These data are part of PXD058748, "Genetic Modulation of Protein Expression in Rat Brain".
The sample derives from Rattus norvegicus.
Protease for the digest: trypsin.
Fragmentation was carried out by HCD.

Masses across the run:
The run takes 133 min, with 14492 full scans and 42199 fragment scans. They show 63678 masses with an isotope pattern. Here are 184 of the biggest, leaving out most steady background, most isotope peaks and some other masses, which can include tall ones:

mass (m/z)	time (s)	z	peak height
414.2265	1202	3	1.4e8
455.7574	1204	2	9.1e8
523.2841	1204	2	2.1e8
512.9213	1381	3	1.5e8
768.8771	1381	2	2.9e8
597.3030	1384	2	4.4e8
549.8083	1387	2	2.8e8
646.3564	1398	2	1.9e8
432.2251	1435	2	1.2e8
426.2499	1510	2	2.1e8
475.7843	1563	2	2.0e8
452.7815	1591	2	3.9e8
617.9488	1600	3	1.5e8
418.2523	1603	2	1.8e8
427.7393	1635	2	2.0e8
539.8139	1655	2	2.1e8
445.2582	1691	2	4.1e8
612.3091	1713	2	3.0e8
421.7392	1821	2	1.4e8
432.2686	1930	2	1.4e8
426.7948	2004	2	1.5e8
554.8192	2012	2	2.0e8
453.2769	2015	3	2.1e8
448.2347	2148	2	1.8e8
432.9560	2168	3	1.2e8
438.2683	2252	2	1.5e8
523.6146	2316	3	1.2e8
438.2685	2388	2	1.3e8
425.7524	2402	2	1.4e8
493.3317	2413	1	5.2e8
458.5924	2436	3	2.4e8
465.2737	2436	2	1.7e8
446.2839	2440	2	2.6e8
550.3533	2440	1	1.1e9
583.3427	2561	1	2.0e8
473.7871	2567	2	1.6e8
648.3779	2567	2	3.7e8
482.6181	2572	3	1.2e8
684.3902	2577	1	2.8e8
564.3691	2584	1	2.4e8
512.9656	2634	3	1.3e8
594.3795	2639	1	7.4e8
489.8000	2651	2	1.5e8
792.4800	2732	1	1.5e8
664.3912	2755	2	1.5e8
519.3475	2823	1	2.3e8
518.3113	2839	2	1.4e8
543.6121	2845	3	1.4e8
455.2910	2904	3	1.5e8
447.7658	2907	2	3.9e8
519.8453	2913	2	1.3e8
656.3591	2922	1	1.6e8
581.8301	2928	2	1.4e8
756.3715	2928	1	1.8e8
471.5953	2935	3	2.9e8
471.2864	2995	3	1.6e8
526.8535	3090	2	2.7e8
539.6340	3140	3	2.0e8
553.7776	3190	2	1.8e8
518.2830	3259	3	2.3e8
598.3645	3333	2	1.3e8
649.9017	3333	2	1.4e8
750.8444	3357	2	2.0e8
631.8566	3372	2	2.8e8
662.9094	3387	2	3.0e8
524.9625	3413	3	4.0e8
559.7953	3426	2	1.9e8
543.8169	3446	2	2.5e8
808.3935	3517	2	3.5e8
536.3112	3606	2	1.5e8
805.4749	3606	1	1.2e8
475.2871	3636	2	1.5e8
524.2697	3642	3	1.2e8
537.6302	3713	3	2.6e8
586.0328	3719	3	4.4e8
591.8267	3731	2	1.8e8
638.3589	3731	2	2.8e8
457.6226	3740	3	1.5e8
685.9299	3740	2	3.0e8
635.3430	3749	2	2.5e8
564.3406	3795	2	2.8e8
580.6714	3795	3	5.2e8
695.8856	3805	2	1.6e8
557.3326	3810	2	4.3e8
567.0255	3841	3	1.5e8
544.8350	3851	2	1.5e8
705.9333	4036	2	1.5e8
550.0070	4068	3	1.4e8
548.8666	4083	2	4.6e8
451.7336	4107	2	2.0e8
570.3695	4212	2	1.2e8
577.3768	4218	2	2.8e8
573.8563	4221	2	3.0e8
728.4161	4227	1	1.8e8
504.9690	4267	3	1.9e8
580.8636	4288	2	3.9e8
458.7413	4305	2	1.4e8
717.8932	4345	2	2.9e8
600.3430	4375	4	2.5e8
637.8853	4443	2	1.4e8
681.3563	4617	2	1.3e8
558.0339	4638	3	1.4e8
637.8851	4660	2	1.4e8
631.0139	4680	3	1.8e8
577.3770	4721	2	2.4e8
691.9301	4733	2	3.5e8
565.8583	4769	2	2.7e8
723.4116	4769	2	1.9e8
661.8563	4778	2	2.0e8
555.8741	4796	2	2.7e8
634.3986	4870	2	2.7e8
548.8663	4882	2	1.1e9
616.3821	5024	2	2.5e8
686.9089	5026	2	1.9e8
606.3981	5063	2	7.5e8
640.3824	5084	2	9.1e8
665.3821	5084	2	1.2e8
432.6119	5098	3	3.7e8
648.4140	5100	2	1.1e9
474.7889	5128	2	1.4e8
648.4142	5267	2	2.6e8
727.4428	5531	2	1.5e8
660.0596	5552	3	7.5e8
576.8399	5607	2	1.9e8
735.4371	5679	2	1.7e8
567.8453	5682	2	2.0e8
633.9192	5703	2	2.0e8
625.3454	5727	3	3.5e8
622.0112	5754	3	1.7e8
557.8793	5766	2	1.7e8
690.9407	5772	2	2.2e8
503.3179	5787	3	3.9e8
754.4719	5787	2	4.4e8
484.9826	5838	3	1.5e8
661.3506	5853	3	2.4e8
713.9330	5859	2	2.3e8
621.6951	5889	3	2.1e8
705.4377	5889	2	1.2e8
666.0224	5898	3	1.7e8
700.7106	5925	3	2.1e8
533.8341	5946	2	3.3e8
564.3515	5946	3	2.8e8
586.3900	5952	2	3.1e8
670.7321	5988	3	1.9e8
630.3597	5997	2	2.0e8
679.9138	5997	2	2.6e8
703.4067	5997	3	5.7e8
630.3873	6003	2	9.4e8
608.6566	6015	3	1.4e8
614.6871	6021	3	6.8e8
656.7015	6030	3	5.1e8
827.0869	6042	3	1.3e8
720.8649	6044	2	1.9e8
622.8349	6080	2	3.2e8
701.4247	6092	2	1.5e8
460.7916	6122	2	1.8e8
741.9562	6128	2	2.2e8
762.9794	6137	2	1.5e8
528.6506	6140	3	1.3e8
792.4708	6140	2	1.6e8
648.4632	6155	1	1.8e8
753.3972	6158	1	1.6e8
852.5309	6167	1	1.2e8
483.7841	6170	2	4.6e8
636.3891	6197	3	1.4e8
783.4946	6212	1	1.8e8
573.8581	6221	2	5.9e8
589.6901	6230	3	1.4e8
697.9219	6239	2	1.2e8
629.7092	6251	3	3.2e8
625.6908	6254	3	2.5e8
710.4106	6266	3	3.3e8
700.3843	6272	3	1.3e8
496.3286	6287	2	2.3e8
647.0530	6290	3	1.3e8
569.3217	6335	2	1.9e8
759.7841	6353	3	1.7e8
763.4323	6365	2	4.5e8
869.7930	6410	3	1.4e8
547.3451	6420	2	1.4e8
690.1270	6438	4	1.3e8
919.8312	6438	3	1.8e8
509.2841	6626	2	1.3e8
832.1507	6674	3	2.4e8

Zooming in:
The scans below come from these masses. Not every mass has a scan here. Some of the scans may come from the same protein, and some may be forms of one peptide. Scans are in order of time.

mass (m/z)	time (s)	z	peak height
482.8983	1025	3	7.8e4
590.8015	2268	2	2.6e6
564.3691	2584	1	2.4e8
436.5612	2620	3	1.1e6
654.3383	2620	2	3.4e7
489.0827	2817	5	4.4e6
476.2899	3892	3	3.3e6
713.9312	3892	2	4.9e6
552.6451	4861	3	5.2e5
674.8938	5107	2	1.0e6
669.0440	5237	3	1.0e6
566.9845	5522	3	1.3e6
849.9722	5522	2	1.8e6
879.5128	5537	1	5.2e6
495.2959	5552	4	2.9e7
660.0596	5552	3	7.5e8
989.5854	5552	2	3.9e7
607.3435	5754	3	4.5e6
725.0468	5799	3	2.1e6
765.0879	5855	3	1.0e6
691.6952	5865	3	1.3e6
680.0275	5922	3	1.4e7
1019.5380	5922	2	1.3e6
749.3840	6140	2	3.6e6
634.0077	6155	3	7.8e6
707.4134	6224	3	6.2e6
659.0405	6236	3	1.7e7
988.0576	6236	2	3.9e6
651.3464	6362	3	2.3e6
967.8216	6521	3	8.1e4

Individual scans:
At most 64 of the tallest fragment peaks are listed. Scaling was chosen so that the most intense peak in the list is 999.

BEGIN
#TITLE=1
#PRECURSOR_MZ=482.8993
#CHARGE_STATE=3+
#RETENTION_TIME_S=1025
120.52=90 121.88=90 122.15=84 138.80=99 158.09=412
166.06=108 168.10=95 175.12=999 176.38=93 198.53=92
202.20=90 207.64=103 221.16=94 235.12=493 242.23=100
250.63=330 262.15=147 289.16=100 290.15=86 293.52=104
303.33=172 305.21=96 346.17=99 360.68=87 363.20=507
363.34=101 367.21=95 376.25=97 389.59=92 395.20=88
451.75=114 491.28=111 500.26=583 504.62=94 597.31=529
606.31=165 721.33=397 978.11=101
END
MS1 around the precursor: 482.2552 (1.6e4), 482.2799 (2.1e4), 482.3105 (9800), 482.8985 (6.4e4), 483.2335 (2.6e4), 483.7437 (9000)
Proposed sequence: [TMTpro]-ADDDEPHTSR (99%)
Protein: Inositol hexakisphosphate and diphosphoinositol-pentakisphosphate kinase (Ppip5k2, A0ABK0LQY2)
Ion assignments: 175.12 y1; 262.15 y2; 363.20 y3; 500.26 y4; 250.63 y4^2+; 597.31 y5; 376.25 b1; 491.28 b2; 606.31 b3; 721.33 b4; 158.09 y1-17; 346.17 y3-17; 290.15 y5-18^2+; 235.12 int. PH; 305.21 whole tag

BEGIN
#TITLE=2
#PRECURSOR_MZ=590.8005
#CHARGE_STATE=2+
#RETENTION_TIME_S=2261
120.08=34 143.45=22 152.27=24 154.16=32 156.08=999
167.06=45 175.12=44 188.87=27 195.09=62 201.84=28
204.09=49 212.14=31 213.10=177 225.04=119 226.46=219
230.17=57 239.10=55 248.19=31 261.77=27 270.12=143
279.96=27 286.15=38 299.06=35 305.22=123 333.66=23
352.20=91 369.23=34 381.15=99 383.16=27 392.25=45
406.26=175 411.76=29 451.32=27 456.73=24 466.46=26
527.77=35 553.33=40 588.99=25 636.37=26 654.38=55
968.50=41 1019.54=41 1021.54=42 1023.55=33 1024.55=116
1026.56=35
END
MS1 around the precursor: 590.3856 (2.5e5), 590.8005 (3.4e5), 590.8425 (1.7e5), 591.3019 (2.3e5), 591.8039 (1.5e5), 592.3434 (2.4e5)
Proposed sequence: [TMTpro]-TFTEQGGH (98%)
Protein: Glycerophosphodiester phosphodiesterase domain containing 5 (Gdpd5, A0A8I6GK08)
Ion assignments: 156.08 y1; 213.10 y2; 270.12 y3; 406.26 b1; 553.33 b2; 654.38 b3; 968.50 b6; 195.09 y2-18; 381.15 y4-17; 636.37 b3-18; 120.08 imm. F; 305.22 whole tag

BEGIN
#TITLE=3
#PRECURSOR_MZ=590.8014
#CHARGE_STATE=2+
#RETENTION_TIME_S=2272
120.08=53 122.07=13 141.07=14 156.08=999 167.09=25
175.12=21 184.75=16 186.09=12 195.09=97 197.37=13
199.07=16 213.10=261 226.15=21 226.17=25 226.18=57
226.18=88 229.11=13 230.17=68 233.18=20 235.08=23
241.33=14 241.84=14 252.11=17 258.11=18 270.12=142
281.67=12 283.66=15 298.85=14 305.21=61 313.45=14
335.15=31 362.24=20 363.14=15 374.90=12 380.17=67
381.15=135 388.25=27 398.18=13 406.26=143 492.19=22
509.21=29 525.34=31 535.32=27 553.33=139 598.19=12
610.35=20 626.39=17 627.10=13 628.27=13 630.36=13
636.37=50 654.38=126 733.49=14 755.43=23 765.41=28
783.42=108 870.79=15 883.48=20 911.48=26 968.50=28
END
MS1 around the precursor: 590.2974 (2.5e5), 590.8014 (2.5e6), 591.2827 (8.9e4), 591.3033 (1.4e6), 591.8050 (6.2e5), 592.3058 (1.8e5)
The same precursor as scan 2 and at about the same time. Recurring here: that scan's b1, b2, b3, b6, y1, y2 and y3.
Proposed sequence: [TMTpro]-TFTEQGGH (99%)
Protein: Glycerophosphodiester phosphodiesterase domain containing 5 (Gdpd5, A0A8I6GK08)
Ion assignments: 156.08 y1; 213.10 y2; 270.12 y3; 398.18 y4; 628.27 y6; 406.26 b1; 553.33 b2; 654.38 b3; 783.42 b4; 911.48 b5; 968.50 b6; 195.09 y2-18; 252.11 y3-18; 380.17 y4-18; 381.15 y4-17; 509.21 y5-18; 535.32 b2-18; 636.37 b3-18; 765.41 b4-18; 525.34 a2; 626.39 a3; 755.43 a4; 883.48 a5; 186.09 int. QG; 258.11 int. EQ; 120.08 imm. F; 305.21 whole tag

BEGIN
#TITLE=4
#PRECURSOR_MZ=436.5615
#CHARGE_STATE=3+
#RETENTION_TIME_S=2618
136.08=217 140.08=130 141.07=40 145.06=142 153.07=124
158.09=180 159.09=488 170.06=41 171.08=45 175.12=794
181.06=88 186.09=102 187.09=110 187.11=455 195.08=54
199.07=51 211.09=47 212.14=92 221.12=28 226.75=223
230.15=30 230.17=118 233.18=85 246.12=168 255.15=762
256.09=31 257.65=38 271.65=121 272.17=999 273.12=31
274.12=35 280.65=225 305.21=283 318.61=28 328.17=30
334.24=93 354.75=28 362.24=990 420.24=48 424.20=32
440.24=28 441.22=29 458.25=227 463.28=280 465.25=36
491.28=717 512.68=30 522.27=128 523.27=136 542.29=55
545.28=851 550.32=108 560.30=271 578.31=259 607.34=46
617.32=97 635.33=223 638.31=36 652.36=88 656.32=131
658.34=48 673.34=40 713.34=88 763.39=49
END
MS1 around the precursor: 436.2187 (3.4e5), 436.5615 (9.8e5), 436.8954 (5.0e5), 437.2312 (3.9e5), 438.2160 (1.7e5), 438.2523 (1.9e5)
Proposed sequence: [TMTpro]-GESGQSWPR (99%)
Protein: Prostaglandin E synthase 3 (Ptges3, P83868)
Ion assignments: 175.12 y1; 272.17 y2; 458.25 y3; 545.28 y4; 673.34 y5; 362.24 b1; 491.28 b2; 578.31 b3; 635.33 b4; 763.39 b5; 158.09 y1-17; 255.15 y2-17; 440.24 y3-18; 441.22 y3-17; 221.12 y3-17^2+; 656.32 y5-17; 328.17 y5-18^2+; 713.34 y6-17; 560.30 b3-18; 617.32 b4-18; 334.24 a1; 463.28 a2; 550.32 a3; 607.34 a4; 145.06 int. SG; 186.09 int. GQ; 246.12 int. SW-28; 273.12 int. SGQ; 274.12 int. SW; 159.09 imm. W; 305.21 whole tag

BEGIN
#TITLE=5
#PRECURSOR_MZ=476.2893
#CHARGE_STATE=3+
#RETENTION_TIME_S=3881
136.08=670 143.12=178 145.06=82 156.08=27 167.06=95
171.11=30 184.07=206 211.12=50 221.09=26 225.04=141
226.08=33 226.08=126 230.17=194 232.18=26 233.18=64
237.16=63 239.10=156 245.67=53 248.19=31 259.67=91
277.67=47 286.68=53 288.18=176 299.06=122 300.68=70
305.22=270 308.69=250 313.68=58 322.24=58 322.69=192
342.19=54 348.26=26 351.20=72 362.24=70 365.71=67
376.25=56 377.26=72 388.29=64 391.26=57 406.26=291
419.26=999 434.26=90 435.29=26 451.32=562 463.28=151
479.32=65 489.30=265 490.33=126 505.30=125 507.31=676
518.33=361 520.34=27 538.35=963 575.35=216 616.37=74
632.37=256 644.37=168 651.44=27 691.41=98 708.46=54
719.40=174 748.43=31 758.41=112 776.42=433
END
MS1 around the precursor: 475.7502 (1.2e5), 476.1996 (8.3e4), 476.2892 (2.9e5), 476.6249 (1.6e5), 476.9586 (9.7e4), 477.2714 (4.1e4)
Proposed sequence: [TMTpro]-NVGGSGLSK[TMTpro] (99%)
Protein: Purine-rich element-binding protein gamma (Purg, A6IVT5)
Ion assignments: 451.32 y1; 538.35 y2; 651.44 y3; 708.46 y4; 419.26 b1; 518.33 b2; 575.35 b3; 632.37 b4; 719.40 b5; 776.42 b6; 520.34 y2-18; 758.41 b6-18; 391.26 a1; 490.33 a2; 691.41 a5; 748.43 a6; 143.12 int. GL-28; 145.06 int. GS; 171.11 int. GL; 305.22 whole tag

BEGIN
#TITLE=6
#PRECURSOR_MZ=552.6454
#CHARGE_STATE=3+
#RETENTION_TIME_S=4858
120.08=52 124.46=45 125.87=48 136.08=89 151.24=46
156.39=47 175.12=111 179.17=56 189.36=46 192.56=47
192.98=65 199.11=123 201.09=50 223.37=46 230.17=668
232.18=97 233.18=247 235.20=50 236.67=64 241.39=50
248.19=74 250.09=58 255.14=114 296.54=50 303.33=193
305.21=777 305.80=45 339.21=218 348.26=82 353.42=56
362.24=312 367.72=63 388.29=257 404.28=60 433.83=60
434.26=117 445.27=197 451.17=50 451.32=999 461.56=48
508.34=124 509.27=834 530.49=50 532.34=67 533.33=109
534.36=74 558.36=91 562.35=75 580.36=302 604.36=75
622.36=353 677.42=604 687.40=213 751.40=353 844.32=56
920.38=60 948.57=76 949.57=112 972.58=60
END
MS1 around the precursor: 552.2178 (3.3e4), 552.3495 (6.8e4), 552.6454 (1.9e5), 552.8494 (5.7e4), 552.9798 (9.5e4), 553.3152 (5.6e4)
Proposed sequence: [TMTpro]-GM[Oxidation]IEVEPEK[TMTpro] (99%)
Protein: Serine/threonine-protein kinase BRSK1 (Brsk1, B2DD29)
Ion assignments: 451.32 y1; 580.36 y2; 677.42 y3; 339.21 y3^2+; 362.24 b1; 509.27 b2; 622.36 b3; 751.40 b4; 562.35 y2-18; 445.27 b2-64; 558.36 b3-64; 687.40 b4-64; 305.21 whole tag

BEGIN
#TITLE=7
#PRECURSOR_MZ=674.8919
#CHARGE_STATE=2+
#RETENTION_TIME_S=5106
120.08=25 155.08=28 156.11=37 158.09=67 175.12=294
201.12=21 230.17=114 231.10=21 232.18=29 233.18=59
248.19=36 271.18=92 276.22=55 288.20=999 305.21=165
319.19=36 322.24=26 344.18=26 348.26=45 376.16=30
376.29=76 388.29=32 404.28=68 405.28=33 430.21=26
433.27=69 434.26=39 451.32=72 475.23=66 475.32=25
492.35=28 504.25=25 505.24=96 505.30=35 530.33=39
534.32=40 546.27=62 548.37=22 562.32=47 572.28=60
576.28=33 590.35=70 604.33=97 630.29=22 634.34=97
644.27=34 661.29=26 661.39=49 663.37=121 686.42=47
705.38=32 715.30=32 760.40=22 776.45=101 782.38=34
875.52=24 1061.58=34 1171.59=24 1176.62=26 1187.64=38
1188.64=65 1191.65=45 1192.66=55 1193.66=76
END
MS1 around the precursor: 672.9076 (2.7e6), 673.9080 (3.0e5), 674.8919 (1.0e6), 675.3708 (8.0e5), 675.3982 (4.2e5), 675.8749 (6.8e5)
Proposed sequence: [TMTpro]-QTELVADLR (99%)
Protein: Small G protein signaling modulator 3 (Sgsm3, Q6P6R7)
Ion assignments: 175.12 y1; 288.20 y2; 686.42 y6; 433.27 b1; 534.32 b2; 663.37 b3; 776.45 b4; 875.52 b5; 1061.58 b7; 158.09 y1-17; 271.18 y2-17; 405.28 a1; 231.10 int. TE; 344.18 int. TEL; 305.21 whole tag

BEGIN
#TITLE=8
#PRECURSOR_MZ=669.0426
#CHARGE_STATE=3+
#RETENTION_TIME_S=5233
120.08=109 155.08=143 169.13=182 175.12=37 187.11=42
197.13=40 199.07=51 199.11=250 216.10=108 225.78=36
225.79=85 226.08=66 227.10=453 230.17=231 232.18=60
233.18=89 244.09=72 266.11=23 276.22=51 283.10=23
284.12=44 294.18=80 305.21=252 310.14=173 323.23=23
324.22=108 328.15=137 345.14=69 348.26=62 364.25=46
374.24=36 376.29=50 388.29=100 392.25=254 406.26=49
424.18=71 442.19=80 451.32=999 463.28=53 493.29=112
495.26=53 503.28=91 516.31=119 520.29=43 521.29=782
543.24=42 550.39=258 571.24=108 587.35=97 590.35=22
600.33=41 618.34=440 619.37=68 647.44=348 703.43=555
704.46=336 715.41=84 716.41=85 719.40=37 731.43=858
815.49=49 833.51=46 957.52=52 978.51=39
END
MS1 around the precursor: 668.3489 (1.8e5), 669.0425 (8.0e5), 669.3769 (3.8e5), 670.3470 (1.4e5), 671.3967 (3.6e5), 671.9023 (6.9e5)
Proposed sequence: [TMTpro]-SEPIPETNEGPVK[TMTpro] (99%)
Protein: Protein disulfide-isomerase A3 (Pdia3, P11598)
Ion assignments: 451.32 y1; 550.39 y2; 647.44 y3; 324.22 y3^2+; 704.46 y4; 833.51 y5; 392.25 b1; 521.29 b2; 618.34 b3; 731.43 b4; 957.52 b6; 815.49 y5-18; 503.28 b2-18; 600.33 b3-18; 364.25 a1; 493.29 a2; 590.35 a3; 703.43 a4; 155.08 int. GP; 169.13 int. PV-28; 197.13 int. PV; 199.11 int. EP-28; 216.10 int. TN; 226.08 int. NE-18; 227.10 int. EP; 244.09 int. NE; 266.11 int. EGP-18; 284.12 int. EGP; 310.14 int. PET-18; 328.15 int. PET; 345.14 int. ETN; 442.19 int. PETN; 571.24 int. PETNE; 305.21 whole tag

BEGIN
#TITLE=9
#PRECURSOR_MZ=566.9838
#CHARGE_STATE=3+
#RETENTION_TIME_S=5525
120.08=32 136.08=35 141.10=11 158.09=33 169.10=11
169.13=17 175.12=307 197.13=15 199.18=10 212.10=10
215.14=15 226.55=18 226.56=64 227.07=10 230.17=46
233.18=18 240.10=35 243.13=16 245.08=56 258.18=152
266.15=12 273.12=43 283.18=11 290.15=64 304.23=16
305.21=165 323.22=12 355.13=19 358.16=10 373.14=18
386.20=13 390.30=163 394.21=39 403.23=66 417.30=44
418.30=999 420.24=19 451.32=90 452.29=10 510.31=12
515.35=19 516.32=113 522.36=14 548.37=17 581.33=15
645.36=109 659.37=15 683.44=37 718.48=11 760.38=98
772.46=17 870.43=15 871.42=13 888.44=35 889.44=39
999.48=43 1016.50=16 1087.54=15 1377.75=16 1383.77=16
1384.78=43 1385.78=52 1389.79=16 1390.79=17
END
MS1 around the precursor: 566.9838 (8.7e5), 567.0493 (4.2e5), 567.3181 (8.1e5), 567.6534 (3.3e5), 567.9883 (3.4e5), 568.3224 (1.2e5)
Proposed sequence: [TMTpro]-LPPAQQDEIIDR (99%)
Protein: Similar to human chromosome 1 open reading frame 198 (C19h1orf198, D3ZY47)
Ion assignments: 175.12 y1; 290.15 y2; 403.23 y3; 516.32 y4; 645.36 y5; 760.38 y6; 888.44 y7; 1016.50 y8; 1087.54 y9; 418.30 b1; 515.35 b2; 683.44 b4; 158.09 y1-17; 273.12 y2-17; 386.20 y3-17; 870.43 y7-18; 871.42 y7-17; 999.48 y8-17; 390.30 a1; 141.10 int. PA-28; 169.10 int. PA; 215.14 int. EI-28; 227.07 int. DE-18; 243.13 int. EI; 245.08 int. DE; 266.15 int. PPA; 355.13 int. QDE-18; 358.16 int. DEI; 373.14 int. QDE; 394.21 int. PPAQ; 305.21 whole tag; 889.44 y7 M+1

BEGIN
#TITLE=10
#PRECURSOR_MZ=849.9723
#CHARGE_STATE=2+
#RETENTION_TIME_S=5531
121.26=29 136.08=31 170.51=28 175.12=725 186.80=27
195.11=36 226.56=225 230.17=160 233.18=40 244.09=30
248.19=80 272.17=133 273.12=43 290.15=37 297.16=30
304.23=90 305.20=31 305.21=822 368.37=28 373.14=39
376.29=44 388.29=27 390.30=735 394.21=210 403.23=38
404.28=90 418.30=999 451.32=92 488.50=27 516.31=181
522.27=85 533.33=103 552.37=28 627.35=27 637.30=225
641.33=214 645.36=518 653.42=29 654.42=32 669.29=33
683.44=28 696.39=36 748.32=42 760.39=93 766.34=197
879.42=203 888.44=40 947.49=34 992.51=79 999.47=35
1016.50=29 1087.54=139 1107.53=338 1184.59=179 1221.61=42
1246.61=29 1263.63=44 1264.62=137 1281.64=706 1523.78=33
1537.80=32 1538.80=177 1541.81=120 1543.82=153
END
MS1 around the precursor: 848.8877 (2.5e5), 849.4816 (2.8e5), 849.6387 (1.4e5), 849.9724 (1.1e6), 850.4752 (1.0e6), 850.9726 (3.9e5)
Same neutral mass as scan 9, at another charge and at about the same time. The peaks in common include that scan's y2, y3, y4, y5, y6, y7, y8 and y9.
Proposed sequence: [TMTpro]-LPPAQQDEIIDR (99%)
Protein: Similar to human chromosome 1 open reading frame 198 (C19h1orf198, D3ZY47)
Ion assignments: 175.12 y1; 290.15 y2; 403.23 y3; 516.31 y4; 645.36 y5; 760.39 y6; 888.44 y7; 1016.50 y8; 1087.54 y9; 1184.59 y10; 1281.64 y11; 641.33 y11^2+; 418.30 b1; 683.44 b4; 273.12 y2-17; 627.35 y5-18; 999.47 y8-17; 1263.63 y11-18; 1264.62 y11-17; 390.30 a1; 195.11 int. PP; 244.09 int. QD; 297.16 int. PAQ; 373.14 int. QDE; 394.21 int. PPAQ; 522.27 int. PPAQQ; 637.30 int. PPAQQD; 669.29 int. PAQQDE; 305.21 whole tag

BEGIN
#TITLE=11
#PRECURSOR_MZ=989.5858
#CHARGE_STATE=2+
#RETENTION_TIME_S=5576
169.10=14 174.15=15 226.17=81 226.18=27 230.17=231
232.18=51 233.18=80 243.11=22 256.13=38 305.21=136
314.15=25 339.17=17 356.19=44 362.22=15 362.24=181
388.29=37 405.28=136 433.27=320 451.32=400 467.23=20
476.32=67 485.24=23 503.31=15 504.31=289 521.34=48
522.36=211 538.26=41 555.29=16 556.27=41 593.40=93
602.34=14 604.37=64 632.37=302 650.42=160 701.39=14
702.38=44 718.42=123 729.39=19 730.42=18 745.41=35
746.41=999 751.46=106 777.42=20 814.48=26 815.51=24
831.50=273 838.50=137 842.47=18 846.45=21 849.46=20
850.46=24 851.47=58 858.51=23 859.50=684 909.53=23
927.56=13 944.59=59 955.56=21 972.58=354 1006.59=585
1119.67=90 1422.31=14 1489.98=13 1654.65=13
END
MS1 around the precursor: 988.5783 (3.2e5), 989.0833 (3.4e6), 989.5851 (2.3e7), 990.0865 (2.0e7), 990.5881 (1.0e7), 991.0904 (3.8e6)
Proposed sequence: [TMTpro]-GAAQNIIPASTGAAK[TMTpro] (99%)
Protein: Glyceraldehyde-3-phosphate dehydrogenase (Gapdh, P04797)
Ion assignments: 451.32 y1; 522.36 y2; 593.40 y3; 650.42 y4; 751.46 y5; 838.50 y6; 909.53 y7; 1006.59 y8; 1119.67 y9; 362.24 b1; 433.27 b2; 504.31 b3; 632.37 b4; 746.41 b5; 859.50 b6; 972.58 b7; 729.39 b5-17; 842.47 b6-17; 955.56 b7-17; 405.28 a2; 476.32 a3; 604.37 a4; 718.42 a5; 831.50 a6; 944.59 a7; 169.10 int. PA; 243.11 int. QN; 256.13 int. PAS; 314.15 int. AQN; 356.19 int. QNI; 485.24 int. PASTGA; 305.21 whole tag

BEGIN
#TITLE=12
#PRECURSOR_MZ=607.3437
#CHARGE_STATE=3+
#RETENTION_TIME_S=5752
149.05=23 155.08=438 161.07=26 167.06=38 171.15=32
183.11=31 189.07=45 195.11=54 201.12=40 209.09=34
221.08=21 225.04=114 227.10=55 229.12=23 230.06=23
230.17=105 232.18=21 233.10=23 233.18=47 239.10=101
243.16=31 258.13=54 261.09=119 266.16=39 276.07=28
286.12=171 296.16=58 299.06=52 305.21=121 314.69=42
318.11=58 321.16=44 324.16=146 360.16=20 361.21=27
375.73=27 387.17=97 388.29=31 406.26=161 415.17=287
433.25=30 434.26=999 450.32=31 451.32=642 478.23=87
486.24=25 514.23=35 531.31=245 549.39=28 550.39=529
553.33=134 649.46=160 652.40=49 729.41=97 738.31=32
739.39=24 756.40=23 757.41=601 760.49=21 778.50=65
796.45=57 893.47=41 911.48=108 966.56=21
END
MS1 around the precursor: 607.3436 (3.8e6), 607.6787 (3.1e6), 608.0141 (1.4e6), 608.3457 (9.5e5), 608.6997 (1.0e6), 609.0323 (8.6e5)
Proposed sequence: [TMTpro]-EPPEPGMEVVK[TMTpro] (99%)
Protein: Phosphoribosylformylglycinamidine synthase (Pfas, D4AB17)
Ion assignments: 451.32 y1; 550.39 y2; 649.46 y3; 778.50 y4; 966.56 y6; 434.26 b1; 531.31 b2; 757.41 b4; 911.48 b6; 760.49 y4-18; 739.39 b4-18; 893.47 b6-18; 406.26 a1; 729.41 a4; 155.08 int. PG; 161.07 int. GM-28; 189.07 int. GM; 195.11 int. PP; 201.12 int. EV-28; 209.09 int. PE-18; 227.10 int. PE; 229.12 int. EV; 233.10 int. ME-28; 261.09 int. ME; 286.12 int. PGM; 318.11 int. GME; 324.16 int. PPE; 360.16 int. MEV; 415.17 int. EPGM; 478.23 int. PPEPG; 514.23 int. PGMEV; 305.21 whole tag

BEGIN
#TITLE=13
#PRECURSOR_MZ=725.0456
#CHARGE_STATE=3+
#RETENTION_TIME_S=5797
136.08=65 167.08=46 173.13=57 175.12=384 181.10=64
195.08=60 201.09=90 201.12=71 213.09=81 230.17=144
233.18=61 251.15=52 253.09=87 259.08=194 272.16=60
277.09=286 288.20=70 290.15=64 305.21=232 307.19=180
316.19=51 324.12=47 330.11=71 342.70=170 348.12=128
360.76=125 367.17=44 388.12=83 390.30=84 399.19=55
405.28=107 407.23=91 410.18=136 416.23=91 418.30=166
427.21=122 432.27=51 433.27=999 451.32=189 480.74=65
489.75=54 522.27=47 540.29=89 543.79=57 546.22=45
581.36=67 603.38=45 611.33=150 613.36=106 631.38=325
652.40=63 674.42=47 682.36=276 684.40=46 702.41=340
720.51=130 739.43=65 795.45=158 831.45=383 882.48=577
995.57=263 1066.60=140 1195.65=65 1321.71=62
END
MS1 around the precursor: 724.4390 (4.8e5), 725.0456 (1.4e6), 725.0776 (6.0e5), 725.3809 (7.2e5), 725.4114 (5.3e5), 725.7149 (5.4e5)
Proposed sequence: [TMTpro]-QPTAEM[Oxidation]EAISLAALHDR (99%)
Protein: Phosphoribosylformylglycinamidine synthase (Pfas, D4AB17)
Ion assignments: 175.12 y1; 290.15 y2; 427.21 y3; 540.29 y4; 611.33 y5; 682.36 y6; 795.45 y7; 882.48 y8; 995.57 y9; 1066.60 y10; 1195.65 y11; 433.27 b1; 631.38 b3; 702.41 b4; 831.45 b5; 410.18 y3-17; 613.36 b3-18; 684.40 b4-18; 405.28 a1; 603.38 a3; 674.42 a4; 173.13 int. IS-28; 201.09 int. AE; 201.12 int. IS; 251.15 int. LH; 253.09 int. HD; 259.08 int. EM[Oxidation]-18; 272.16 int. AIS; 277.09 int. EM[Oxidation]; 330.11 int. AEM[Oxidation]-18; 348.12 int. AEM[Oxidation]; 399.19 int. PTAE; 546.22 int. PTAEM[Oxidation]; 305.21 whole tag

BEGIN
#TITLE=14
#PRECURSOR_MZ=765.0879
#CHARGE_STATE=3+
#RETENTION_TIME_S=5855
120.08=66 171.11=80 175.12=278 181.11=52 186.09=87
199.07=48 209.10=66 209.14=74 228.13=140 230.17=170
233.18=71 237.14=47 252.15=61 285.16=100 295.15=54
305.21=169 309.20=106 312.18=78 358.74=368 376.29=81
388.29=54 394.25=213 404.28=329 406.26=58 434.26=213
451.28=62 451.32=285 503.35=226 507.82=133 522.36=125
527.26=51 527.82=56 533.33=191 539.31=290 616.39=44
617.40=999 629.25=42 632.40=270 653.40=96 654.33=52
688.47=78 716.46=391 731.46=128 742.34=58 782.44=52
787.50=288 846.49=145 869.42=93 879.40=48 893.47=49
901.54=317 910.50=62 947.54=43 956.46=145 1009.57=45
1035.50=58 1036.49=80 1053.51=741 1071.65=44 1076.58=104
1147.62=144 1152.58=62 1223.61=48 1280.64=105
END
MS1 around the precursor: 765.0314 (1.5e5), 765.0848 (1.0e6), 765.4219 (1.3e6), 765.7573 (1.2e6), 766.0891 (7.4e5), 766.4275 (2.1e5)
Proposed sequence: [TMTpro]-EVVVDTEAHVQEMAK[TMTpro] (99%)
Protein: Family with sequence similarity 185, member A (Fam185a, A0A8I6A565)
Ion assignments: 451.32 y1; 522.36 y2; 653.40 y3; 782.44 y4; 910.50 y5; 1009.57 y6; 434.26 b1; 533.33 b2; 632.40 b3; 731.46 b4; 846.49 b5; 947.54 b6; 1076.58 b7; 1147.62 b8; 893.47 y5-17; 406.26 a1; 305.21 whole tag

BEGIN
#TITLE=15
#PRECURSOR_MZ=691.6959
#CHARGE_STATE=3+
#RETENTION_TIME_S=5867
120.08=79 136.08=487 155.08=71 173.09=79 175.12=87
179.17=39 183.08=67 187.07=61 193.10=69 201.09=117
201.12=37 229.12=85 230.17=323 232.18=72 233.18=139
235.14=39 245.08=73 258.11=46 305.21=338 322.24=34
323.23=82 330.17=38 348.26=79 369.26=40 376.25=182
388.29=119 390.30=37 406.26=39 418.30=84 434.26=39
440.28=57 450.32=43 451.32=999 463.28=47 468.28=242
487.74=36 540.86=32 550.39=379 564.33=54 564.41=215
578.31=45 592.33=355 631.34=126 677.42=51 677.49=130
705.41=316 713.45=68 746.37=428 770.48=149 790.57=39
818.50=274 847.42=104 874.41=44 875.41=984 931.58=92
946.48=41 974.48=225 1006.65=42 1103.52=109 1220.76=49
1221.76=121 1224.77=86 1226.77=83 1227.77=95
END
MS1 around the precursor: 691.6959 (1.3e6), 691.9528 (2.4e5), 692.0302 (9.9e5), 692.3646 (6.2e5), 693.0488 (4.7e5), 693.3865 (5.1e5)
Proposed sequence: [TMTpro]-YYDEVEAEGYVK[TMTpro] (99%)
Protein: Ubiquitin carboxyl-terminal hydrolase 11 (Usp11, Q5D006)
Ion assignments: 451.32 y1; 550.39 y2; 713.45 y3; 770.48 y4; 468.28 b1; 631.34 b2; 746.37 b3; 875.41 b4; 974.48 b5; 1103.52 b6; 440.28 a1; 847.42 a4; 946.48 a5; 173.09 int. EA-28; 183.08 int. EA-18; 187.07 int. EG; 201.09 int. EA; 201.12 int. EV-28; 229.12 int. EV; 245.08 int. DE; 258.11 int. AEG; 136.08 imm. Y; 305.21 whole tag

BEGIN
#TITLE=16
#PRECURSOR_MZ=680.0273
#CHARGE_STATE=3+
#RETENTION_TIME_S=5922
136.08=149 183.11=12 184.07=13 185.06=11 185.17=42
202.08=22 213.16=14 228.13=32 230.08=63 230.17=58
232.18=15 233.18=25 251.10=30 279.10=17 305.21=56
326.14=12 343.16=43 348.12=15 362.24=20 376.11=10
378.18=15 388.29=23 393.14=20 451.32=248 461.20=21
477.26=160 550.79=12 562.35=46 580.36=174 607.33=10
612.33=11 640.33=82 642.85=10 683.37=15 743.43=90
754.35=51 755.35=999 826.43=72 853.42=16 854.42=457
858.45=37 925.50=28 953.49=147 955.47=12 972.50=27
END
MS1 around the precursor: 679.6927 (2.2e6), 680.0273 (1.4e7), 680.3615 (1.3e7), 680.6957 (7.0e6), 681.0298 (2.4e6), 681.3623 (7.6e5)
Proposed sequence: [TMTpro]-GDYDVVINDYEK[TMTpro] (99%)
Protein: Exocyst complex component 2 (Exoc2, O54921)
Ion assignments: 451.32 y1; 580.36 y2; 743.43 y3; 858.45 y4; 972.50 y5; 362.24 b1; 477.26 b2; 640.33 b3; 755.35 b4; 854.42 b5; 953.49 b6; 562.35 y2-18; 955.47 y5-17; 612.33 a3; 826.43 a5; 925.50 a6; 185.17 int. VI-28; 202.08 int. ND-28; 213.16 int. VI; 228.13 int. IN; 230.08 int. ND; 251.10 int. DY-28; 279.10 int. DY; 343.16 int. IND; 393.14 int. NDY; 136.08 imm. Y; 305.21 whole tag

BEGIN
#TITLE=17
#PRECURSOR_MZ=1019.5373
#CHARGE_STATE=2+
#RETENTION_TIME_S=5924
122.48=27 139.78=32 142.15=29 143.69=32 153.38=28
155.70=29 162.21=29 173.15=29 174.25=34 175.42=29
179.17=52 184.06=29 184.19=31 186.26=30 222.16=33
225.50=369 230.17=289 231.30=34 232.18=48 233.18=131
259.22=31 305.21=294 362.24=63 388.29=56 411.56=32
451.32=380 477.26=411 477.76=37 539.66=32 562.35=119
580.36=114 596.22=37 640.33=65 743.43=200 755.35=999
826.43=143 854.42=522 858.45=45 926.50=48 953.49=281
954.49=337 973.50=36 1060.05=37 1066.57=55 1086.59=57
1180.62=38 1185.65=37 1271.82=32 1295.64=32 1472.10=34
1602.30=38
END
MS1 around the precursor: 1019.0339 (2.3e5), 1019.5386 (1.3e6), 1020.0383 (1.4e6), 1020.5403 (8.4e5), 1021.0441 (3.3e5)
The same neutral mass as scan 16, in a different charge state and at about the same time. The peaks in common include scan 16's b3, b4, b5, b6, y1, y2, y3 and y4.
Proposed sequence: [TMTpro]-GDYDVVINDYEK[TMTpro] (99%)
Protein: Exocyst complex component 2 (Exoc2, O54921)
Ion assignments: 451.32 y1; 580.36 y2; 743.43 y3; 858.45 y4; 362.24 b1; 477.26 b2; 640.33 b3; 755.35 b4; 854.42 b5; 953.49 b6; 1066.57 b7; 1180.62 b8; 1295.64 b9; 562.35 y2-18; 954.49 y5-18; 826.43 a5; 305.21 whole tag

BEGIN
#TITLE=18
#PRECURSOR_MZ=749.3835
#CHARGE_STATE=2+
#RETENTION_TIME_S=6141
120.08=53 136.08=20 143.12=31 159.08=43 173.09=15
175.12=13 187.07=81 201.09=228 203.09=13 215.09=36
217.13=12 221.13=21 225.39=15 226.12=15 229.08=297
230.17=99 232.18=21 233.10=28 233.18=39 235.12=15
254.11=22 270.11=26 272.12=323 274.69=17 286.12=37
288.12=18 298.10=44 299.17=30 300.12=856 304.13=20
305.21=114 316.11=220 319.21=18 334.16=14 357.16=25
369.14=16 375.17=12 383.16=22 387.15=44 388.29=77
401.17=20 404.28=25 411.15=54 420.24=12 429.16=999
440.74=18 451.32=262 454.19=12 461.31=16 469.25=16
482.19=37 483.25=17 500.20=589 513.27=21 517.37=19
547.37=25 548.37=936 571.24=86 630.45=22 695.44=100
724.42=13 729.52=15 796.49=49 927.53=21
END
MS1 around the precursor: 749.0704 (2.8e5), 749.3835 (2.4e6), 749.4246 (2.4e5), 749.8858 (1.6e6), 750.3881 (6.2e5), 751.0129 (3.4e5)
Proposed sequence: [Acetyl]-ADAEAAMTFPK[TMTpro] (99%)
Protein: H/ACA ribonucleoprotein complex subunit DKC1 (Dkc1, P40615)
Ion assignments: 451.32 y1; 548.37 y2; 695.44 y3; 796.49 y4; 927.53 y5; 229.08 b2; 300.12 b3; 429.16 b4; 500.20 b5; 571.24 b6; 411.15 b4-18; 482.19 b5-18; 201.09 a2; 272.12 a3; 401.17 a4; 159.08 int. DA-28; 187.07 int. DA; 203.09 int. AM; 215.09 int. MT-18; 233.10 int. MT; 286.12 int. AMT-18; 298.10 int. DAE-18; 304.13 int. AMT; 316.11 int. DAE; 375.17 int. AAMT; 387.15 int. DAEA; 120.08 imm. F; 305.21 whole tag

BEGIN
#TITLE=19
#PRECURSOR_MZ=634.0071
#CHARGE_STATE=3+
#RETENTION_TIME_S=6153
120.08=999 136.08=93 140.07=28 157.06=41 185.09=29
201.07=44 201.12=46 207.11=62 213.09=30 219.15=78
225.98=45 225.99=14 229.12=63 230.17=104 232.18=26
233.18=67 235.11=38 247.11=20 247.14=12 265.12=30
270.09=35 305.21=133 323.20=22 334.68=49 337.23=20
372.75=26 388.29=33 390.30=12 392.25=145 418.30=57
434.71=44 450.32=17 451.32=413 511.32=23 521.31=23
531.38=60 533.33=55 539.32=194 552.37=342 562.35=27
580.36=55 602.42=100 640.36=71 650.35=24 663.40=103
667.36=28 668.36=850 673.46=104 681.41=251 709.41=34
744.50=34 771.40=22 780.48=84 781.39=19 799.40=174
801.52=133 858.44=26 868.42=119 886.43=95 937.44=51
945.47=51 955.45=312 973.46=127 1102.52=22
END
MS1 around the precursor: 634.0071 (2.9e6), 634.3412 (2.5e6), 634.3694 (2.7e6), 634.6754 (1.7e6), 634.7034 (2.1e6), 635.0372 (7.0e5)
Proposed sequence: [TMTpro]-SFEMSSFVETK[TMTpro] (99%)
Protein: 1-phosphatidylinositol 4,5-bisphosphate phosphodiesterase beta-1 (Plcb1, P10687)
Ion assignments: 451.32 y1; 552.37 y2; 681.41 y3; 780.48 y4; 392.25 b1; 539.32 b2; 668.36 b3; 799.40 b4; 886.43 b5; 973.46 b6; 663.40 y3-18; 521.31 b2-18; 650.35 b3-18; 781.39 b4-18; 868.42 b5-18; 955.45 b6-18; 1102.52 b7-18; 511.32 a2; 640.36 a3; 771.40 a4; 858.44 a5; 945.47 a6; 201.12 int. VE-28; 207.11 int. SF-28; 219.15 int. FV-28; 229.12 int. VE; 235.11 int. SF; 247.14 int. FV; 120.08 imm. F; 305.21 whole tag

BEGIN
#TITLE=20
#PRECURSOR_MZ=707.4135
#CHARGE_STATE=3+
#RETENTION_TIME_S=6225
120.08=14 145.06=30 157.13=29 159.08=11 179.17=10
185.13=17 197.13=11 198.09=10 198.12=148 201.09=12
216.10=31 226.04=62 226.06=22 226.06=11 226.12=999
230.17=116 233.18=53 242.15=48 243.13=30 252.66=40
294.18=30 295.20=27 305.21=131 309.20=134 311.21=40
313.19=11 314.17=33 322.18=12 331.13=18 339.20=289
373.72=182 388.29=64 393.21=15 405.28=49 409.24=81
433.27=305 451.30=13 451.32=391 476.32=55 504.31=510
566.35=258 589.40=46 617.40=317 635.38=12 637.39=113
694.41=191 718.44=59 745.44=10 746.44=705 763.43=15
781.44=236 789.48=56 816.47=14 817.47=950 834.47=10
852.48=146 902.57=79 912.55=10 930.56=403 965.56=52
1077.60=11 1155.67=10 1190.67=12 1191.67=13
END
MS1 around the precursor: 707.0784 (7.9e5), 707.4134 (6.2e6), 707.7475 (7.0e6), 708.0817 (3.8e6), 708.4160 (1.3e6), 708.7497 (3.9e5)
Proposed sequence: [TMTpro]-QALEALPQLASGADK[TMTpro] (99%)
Protein: Exocyst complex component 2 (Exoc2, O54921)
Ion assignments: 451.32 y1; 566.35 y2; 637.39 y3; 694.41 y4; 781.44 y5; 852.48 y6; 965.56 y7; 1190.67 y9; 433.27 b1; 504.31 b2; 617.40 b3; 746.44 b4; 817.47 b5; 930.56 b6; 1155.67 b8; 763.43 y5-18; 834.47 y6-18; 912.55 b6-18; 405.28 a1; 476.32 a2; 589.40 a3; 718.44 a4; 789.48 a5; 902.57 a6; 145.06 int. SG; 157.13 int. AL-28; 159.08 int. AS; 185.13 int. AL; 198.09 int. ASG-18; 198.12 int. PQ-28; 201.09 int. EA; 216.10 int. ASG; 226.12 int. PQ; 242.15 int. QL; 243.13 int. LE; 313.19 int. QLA; 314.17 int. ALE; 331.13 int. SGAD; 339.20 int. LPQ; 305.21 whole tag; 1191.67 y9 M+1

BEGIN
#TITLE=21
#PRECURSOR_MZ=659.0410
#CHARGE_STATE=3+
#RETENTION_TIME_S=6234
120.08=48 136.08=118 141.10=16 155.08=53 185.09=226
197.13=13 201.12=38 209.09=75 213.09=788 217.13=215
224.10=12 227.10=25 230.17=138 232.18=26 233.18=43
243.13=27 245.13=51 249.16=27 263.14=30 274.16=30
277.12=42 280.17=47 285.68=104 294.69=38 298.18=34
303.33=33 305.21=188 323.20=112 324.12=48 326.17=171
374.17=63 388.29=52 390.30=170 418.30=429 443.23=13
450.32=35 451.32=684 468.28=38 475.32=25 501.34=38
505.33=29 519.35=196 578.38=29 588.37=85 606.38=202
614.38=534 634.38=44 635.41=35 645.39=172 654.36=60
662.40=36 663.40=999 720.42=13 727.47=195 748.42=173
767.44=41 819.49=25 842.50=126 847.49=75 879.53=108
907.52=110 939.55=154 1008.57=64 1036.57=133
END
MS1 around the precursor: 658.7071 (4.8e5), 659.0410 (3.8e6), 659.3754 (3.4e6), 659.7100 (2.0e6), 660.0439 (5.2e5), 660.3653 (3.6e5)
Proposed sequence: [TMTpro]-ITSGPFEPDLYK[TMTpro] (99%)
Protein: Proliferation-associated protein 2G4 (Pa2g4, Q6AYD3)
Ion assignments: 451.32 y1; 614.38 y2; 727.47 y3; 842.50 y4; 939.55 y5; 418.30 b1; 519.35 b2; 606.38 b3; 663.40 b4; 907.52 b6; 1036.57 b7; 501.34 b2-18; 588.37 b3-18; 645.39 b4-18; 390.30 a1; 578.38 a3; 635.41 a4; 879.53 a6; 1008.57 a7; 155.08 int. GP; 185.09 int. PD-28; 209.09 int. EP-18; 213.09 int. PD; 217.13 int. PF-28; 227.10 int. EP; 245.13 int. PF; 277.12 int. FE; 326.17 int. PDL; 374.17 int. PFE; 120.08 imm. F; 136.08 imm. Y; 305.21 whole tag

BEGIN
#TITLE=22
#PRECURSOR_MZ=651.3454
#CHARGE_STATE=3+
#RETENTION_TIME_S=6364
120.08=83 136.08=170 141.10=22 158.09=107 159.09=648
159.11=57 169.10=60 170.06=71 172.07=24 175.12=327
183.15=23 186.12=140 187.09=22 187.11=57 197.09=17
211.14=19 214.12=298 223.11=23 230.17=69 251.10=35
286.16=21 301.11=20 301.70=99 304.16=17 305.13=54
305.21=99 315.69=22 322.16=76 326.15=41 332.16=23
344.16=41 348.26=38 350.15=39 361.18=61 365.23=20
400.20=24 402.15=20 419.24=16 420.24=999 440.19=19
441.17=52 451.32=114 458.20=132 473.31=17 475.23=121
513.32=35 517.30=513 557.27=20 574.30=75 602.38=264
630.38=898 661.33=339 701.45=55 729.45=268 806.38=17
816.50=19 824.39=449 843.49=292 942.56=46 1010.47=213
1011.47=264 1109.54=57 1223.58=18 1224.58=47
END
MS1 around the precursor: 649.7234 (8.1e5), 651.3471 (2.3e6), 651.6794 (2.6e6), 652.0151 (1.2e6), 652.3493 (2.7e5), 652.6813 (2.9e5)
Proposed sequence: [TMTpro]-DPIVNVWYSVNGER (99%)
Protein: Eukaryotic translation initiation factor 3 subunit I (Eif3i, B0BNA7)
Ion assignments: 175.12 y1; 304.16 y2; 361.18 y3; 475.23 y4; 574.30 y5; 661.33 y6; 824.39 y7; 1010.47 y8; 1109.54 y9; 1223.58 y10; 420.24 b1; 517.30 b2; 630.38 b3; 729.45 b4; 843.49 b5; 942.56 b6; 158.09 y1-17; 286.16 y2-18; 344.16 y3-17; 458.20 y4-17; 557.27 y5-17; 806.38 y7-18; 602.38 a3; 701.45 a4; 159.11 int. SV-28; 169.10 int. SV-18; 172.07 int. NG; 183.15 int. PI-28; 186.12 int. VN-28; 187.11 int. SV; 211.14 int. PI; 214.12 int. VN; 223.11 int. YS-28; 251.10 int. YS; 301.11 int. NGE; 322.16 int. WY-28; 350.15 int. WY; 400.20 int. NVW; 136.08 imm. Y; 159.09 imm. W; 305.21 whole tag; 1011.47 y8 M+1

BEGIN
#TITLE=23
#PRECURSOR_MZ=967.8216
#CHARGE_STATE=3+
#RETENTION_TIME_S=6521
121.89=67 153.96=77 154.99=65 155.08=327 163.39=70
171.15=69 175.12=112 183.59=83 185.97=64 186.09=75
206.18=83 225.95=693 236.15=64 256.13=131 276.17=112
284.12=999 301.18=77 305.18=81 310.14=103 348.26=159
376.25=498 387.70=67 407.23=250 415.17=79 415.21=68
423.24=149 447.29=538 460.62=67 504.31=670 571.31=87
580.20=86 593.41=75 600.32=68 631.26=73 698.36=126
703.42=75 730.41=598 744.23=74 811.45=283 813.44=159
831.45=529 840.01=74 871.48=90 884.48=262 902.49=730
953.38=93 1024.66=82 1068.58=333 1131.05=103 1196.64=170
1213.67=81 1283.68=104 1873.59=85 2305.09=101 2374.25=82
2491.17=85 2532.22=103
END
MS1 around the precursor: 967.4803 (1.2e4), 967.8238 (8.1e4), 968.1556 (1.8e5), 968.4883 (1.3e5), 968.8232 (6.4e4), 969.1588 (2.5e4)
Proposed sequence: [TMTpro]-AAGPETAPGEMGTGSSGAGTVLQFFTR (99%)
Protein: CACN subunit beta associated regulatory protein (Cbarp, F1MAS1)
Ion assignments: 175.12 y1; 276.17 y2; 423.24 y3; 698.36 y5; 811.45 y6; 1068.58 y9; 1196.64 y11; 1283.68 y12; 376.25 b1; 447.29 b2; 504.31 b3; 730.41 b5; 831.45 b6; 902.49 b7; 813.44 b6-18; 884.48 b7-18; 348.26 a1; 155.08 int. GP; 186.09 int. GAG; 284.12 int. GPE; 415.17 int. PGEM

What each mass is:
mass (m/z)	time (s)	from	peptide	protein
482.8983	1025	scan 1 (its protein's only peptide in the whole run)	[TMTpro]-ADDDEPHTSR	Ppip5k2 (rests on one peptide)
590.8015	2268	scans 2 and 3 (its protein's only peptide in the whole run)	[TMTpro]-TFTEQGGH	Gdpd5 (rests on one peptide)
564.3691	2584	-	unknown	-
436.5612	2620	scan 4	[TMTpro]-GESGQSWPR	Ptges3
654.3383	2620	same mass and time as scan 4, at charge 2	[TMTpro]-GESGQSWPR	Ptges3
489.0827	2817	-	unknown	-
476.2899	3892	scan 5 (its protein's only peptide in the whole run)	[TMTpro]-NVGGSGLSK[TMTpro]	Purg (rests on one peptide)
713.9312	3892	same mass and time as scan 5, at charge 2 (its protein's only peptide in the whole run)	[TMTpro]-NVGGSGLSK[TMTpro]	Purg (rests on one peptide)
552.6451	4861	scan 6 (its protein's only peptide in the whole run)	[TMTpro]-GM[Oxidation]IEVEPEK[TMTpro]	Brsk1 (rests on one peptide)
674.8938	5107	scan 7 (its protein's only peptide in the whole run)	[TMTpro]-QTELVADLR	Sgsm3 (rests on one peptide)
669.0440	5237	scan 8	[TMTpro]-SEPIPETNEGPVK[TMTpro]	Pdia3
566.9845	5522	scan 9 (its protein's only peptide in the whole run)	[TMTpro]-LPPAQQDEIIDR	C19h1orf198 (rests on one peptide)
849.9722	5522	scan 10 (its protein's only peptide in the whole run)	[TMTpro]-LPPAQQDEIIDR	C19h1orf198 (rests on one peptide)
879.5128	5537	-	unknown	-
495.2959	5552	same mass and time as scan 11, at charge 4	[TMTpro]-GAAQNIIPASTGAAK[TMTpro]	Gapdh
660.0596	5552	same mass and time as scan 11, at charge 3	[TMTpro]-GAAQNIIPASTGAAK[TMTpro]	Gapdh
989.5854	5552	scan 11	[TMTpro]-GAAQNIIPASTGAAK[TMTpro]	Gapdh
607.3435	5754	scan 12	[TMTpro]-EPPEPGMEVVK[TMTpro]	Pfas
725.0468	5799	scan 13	[TMTpro]-QPTAEM[Oxidation]EAISLAALHDR	Pfas
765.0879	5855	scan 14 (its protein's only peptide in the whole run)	[TMTpro]-EVVVDTEAHVQEMAK[TMTpro]	Fam185a (rests on one peptide)
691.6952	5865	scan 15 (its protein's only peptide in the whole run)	[TMTpro]-YYDEVEAEGYVK[TMTpro]	Usp11 (rests on one peptide)
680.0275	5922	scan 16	[TMTpro]-GDYDVVINDYEK[TMTpro]	Exoc2
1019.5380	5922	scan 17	[TMTpro]-GDYDVVINDYEK[TMTpro]	Exoc2
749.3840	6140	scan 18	[Acetyl]-ADAEAAMTFPK[TMTpro]	Dkc1
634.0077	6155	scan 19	[TMTpro]-SFEMSSFVETK[TMTpro]	Plcb1
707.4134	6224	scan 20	[TMTpro]-QALEALPQLASGADK[TMTpro]	Exoc2
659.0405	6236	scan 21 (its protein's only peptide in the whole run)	[TMTpro]-ITSGPFEPDLYK[TMTpro]	Pa2g4 (rests on one peptide)
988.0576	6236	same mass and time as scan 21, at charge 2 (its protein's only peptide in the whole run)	[TMTpro]-ITSGPFEPDLYK[TMTpro]	Pa2g4 (rests on one peptide)
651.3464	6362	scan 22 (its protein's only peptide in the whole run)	[TMTpro]-DPIVNVWYSVNGER	Eif3i (rests on one peptide)
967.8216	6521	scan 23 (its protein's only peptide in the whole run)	[TMTpro]-AAGPETAPGEMGTGSSGAGTVLQFFTR	Cbarp (rests on one peptide)

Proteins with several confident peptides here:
- Scans 12 and 13: 2 peptides of Phosphoribosylformylglycinamidine synthase (Pfas, D4AB17). These scans cover residues 132-148 and 441-451 of its 1337 residues.
- Scans 16, 17 and 20: 2 peptides of Exocyst complex component 2 (Exoc2, O54921). These scans cover residues 297-308 and 879-893 of its 924 residues.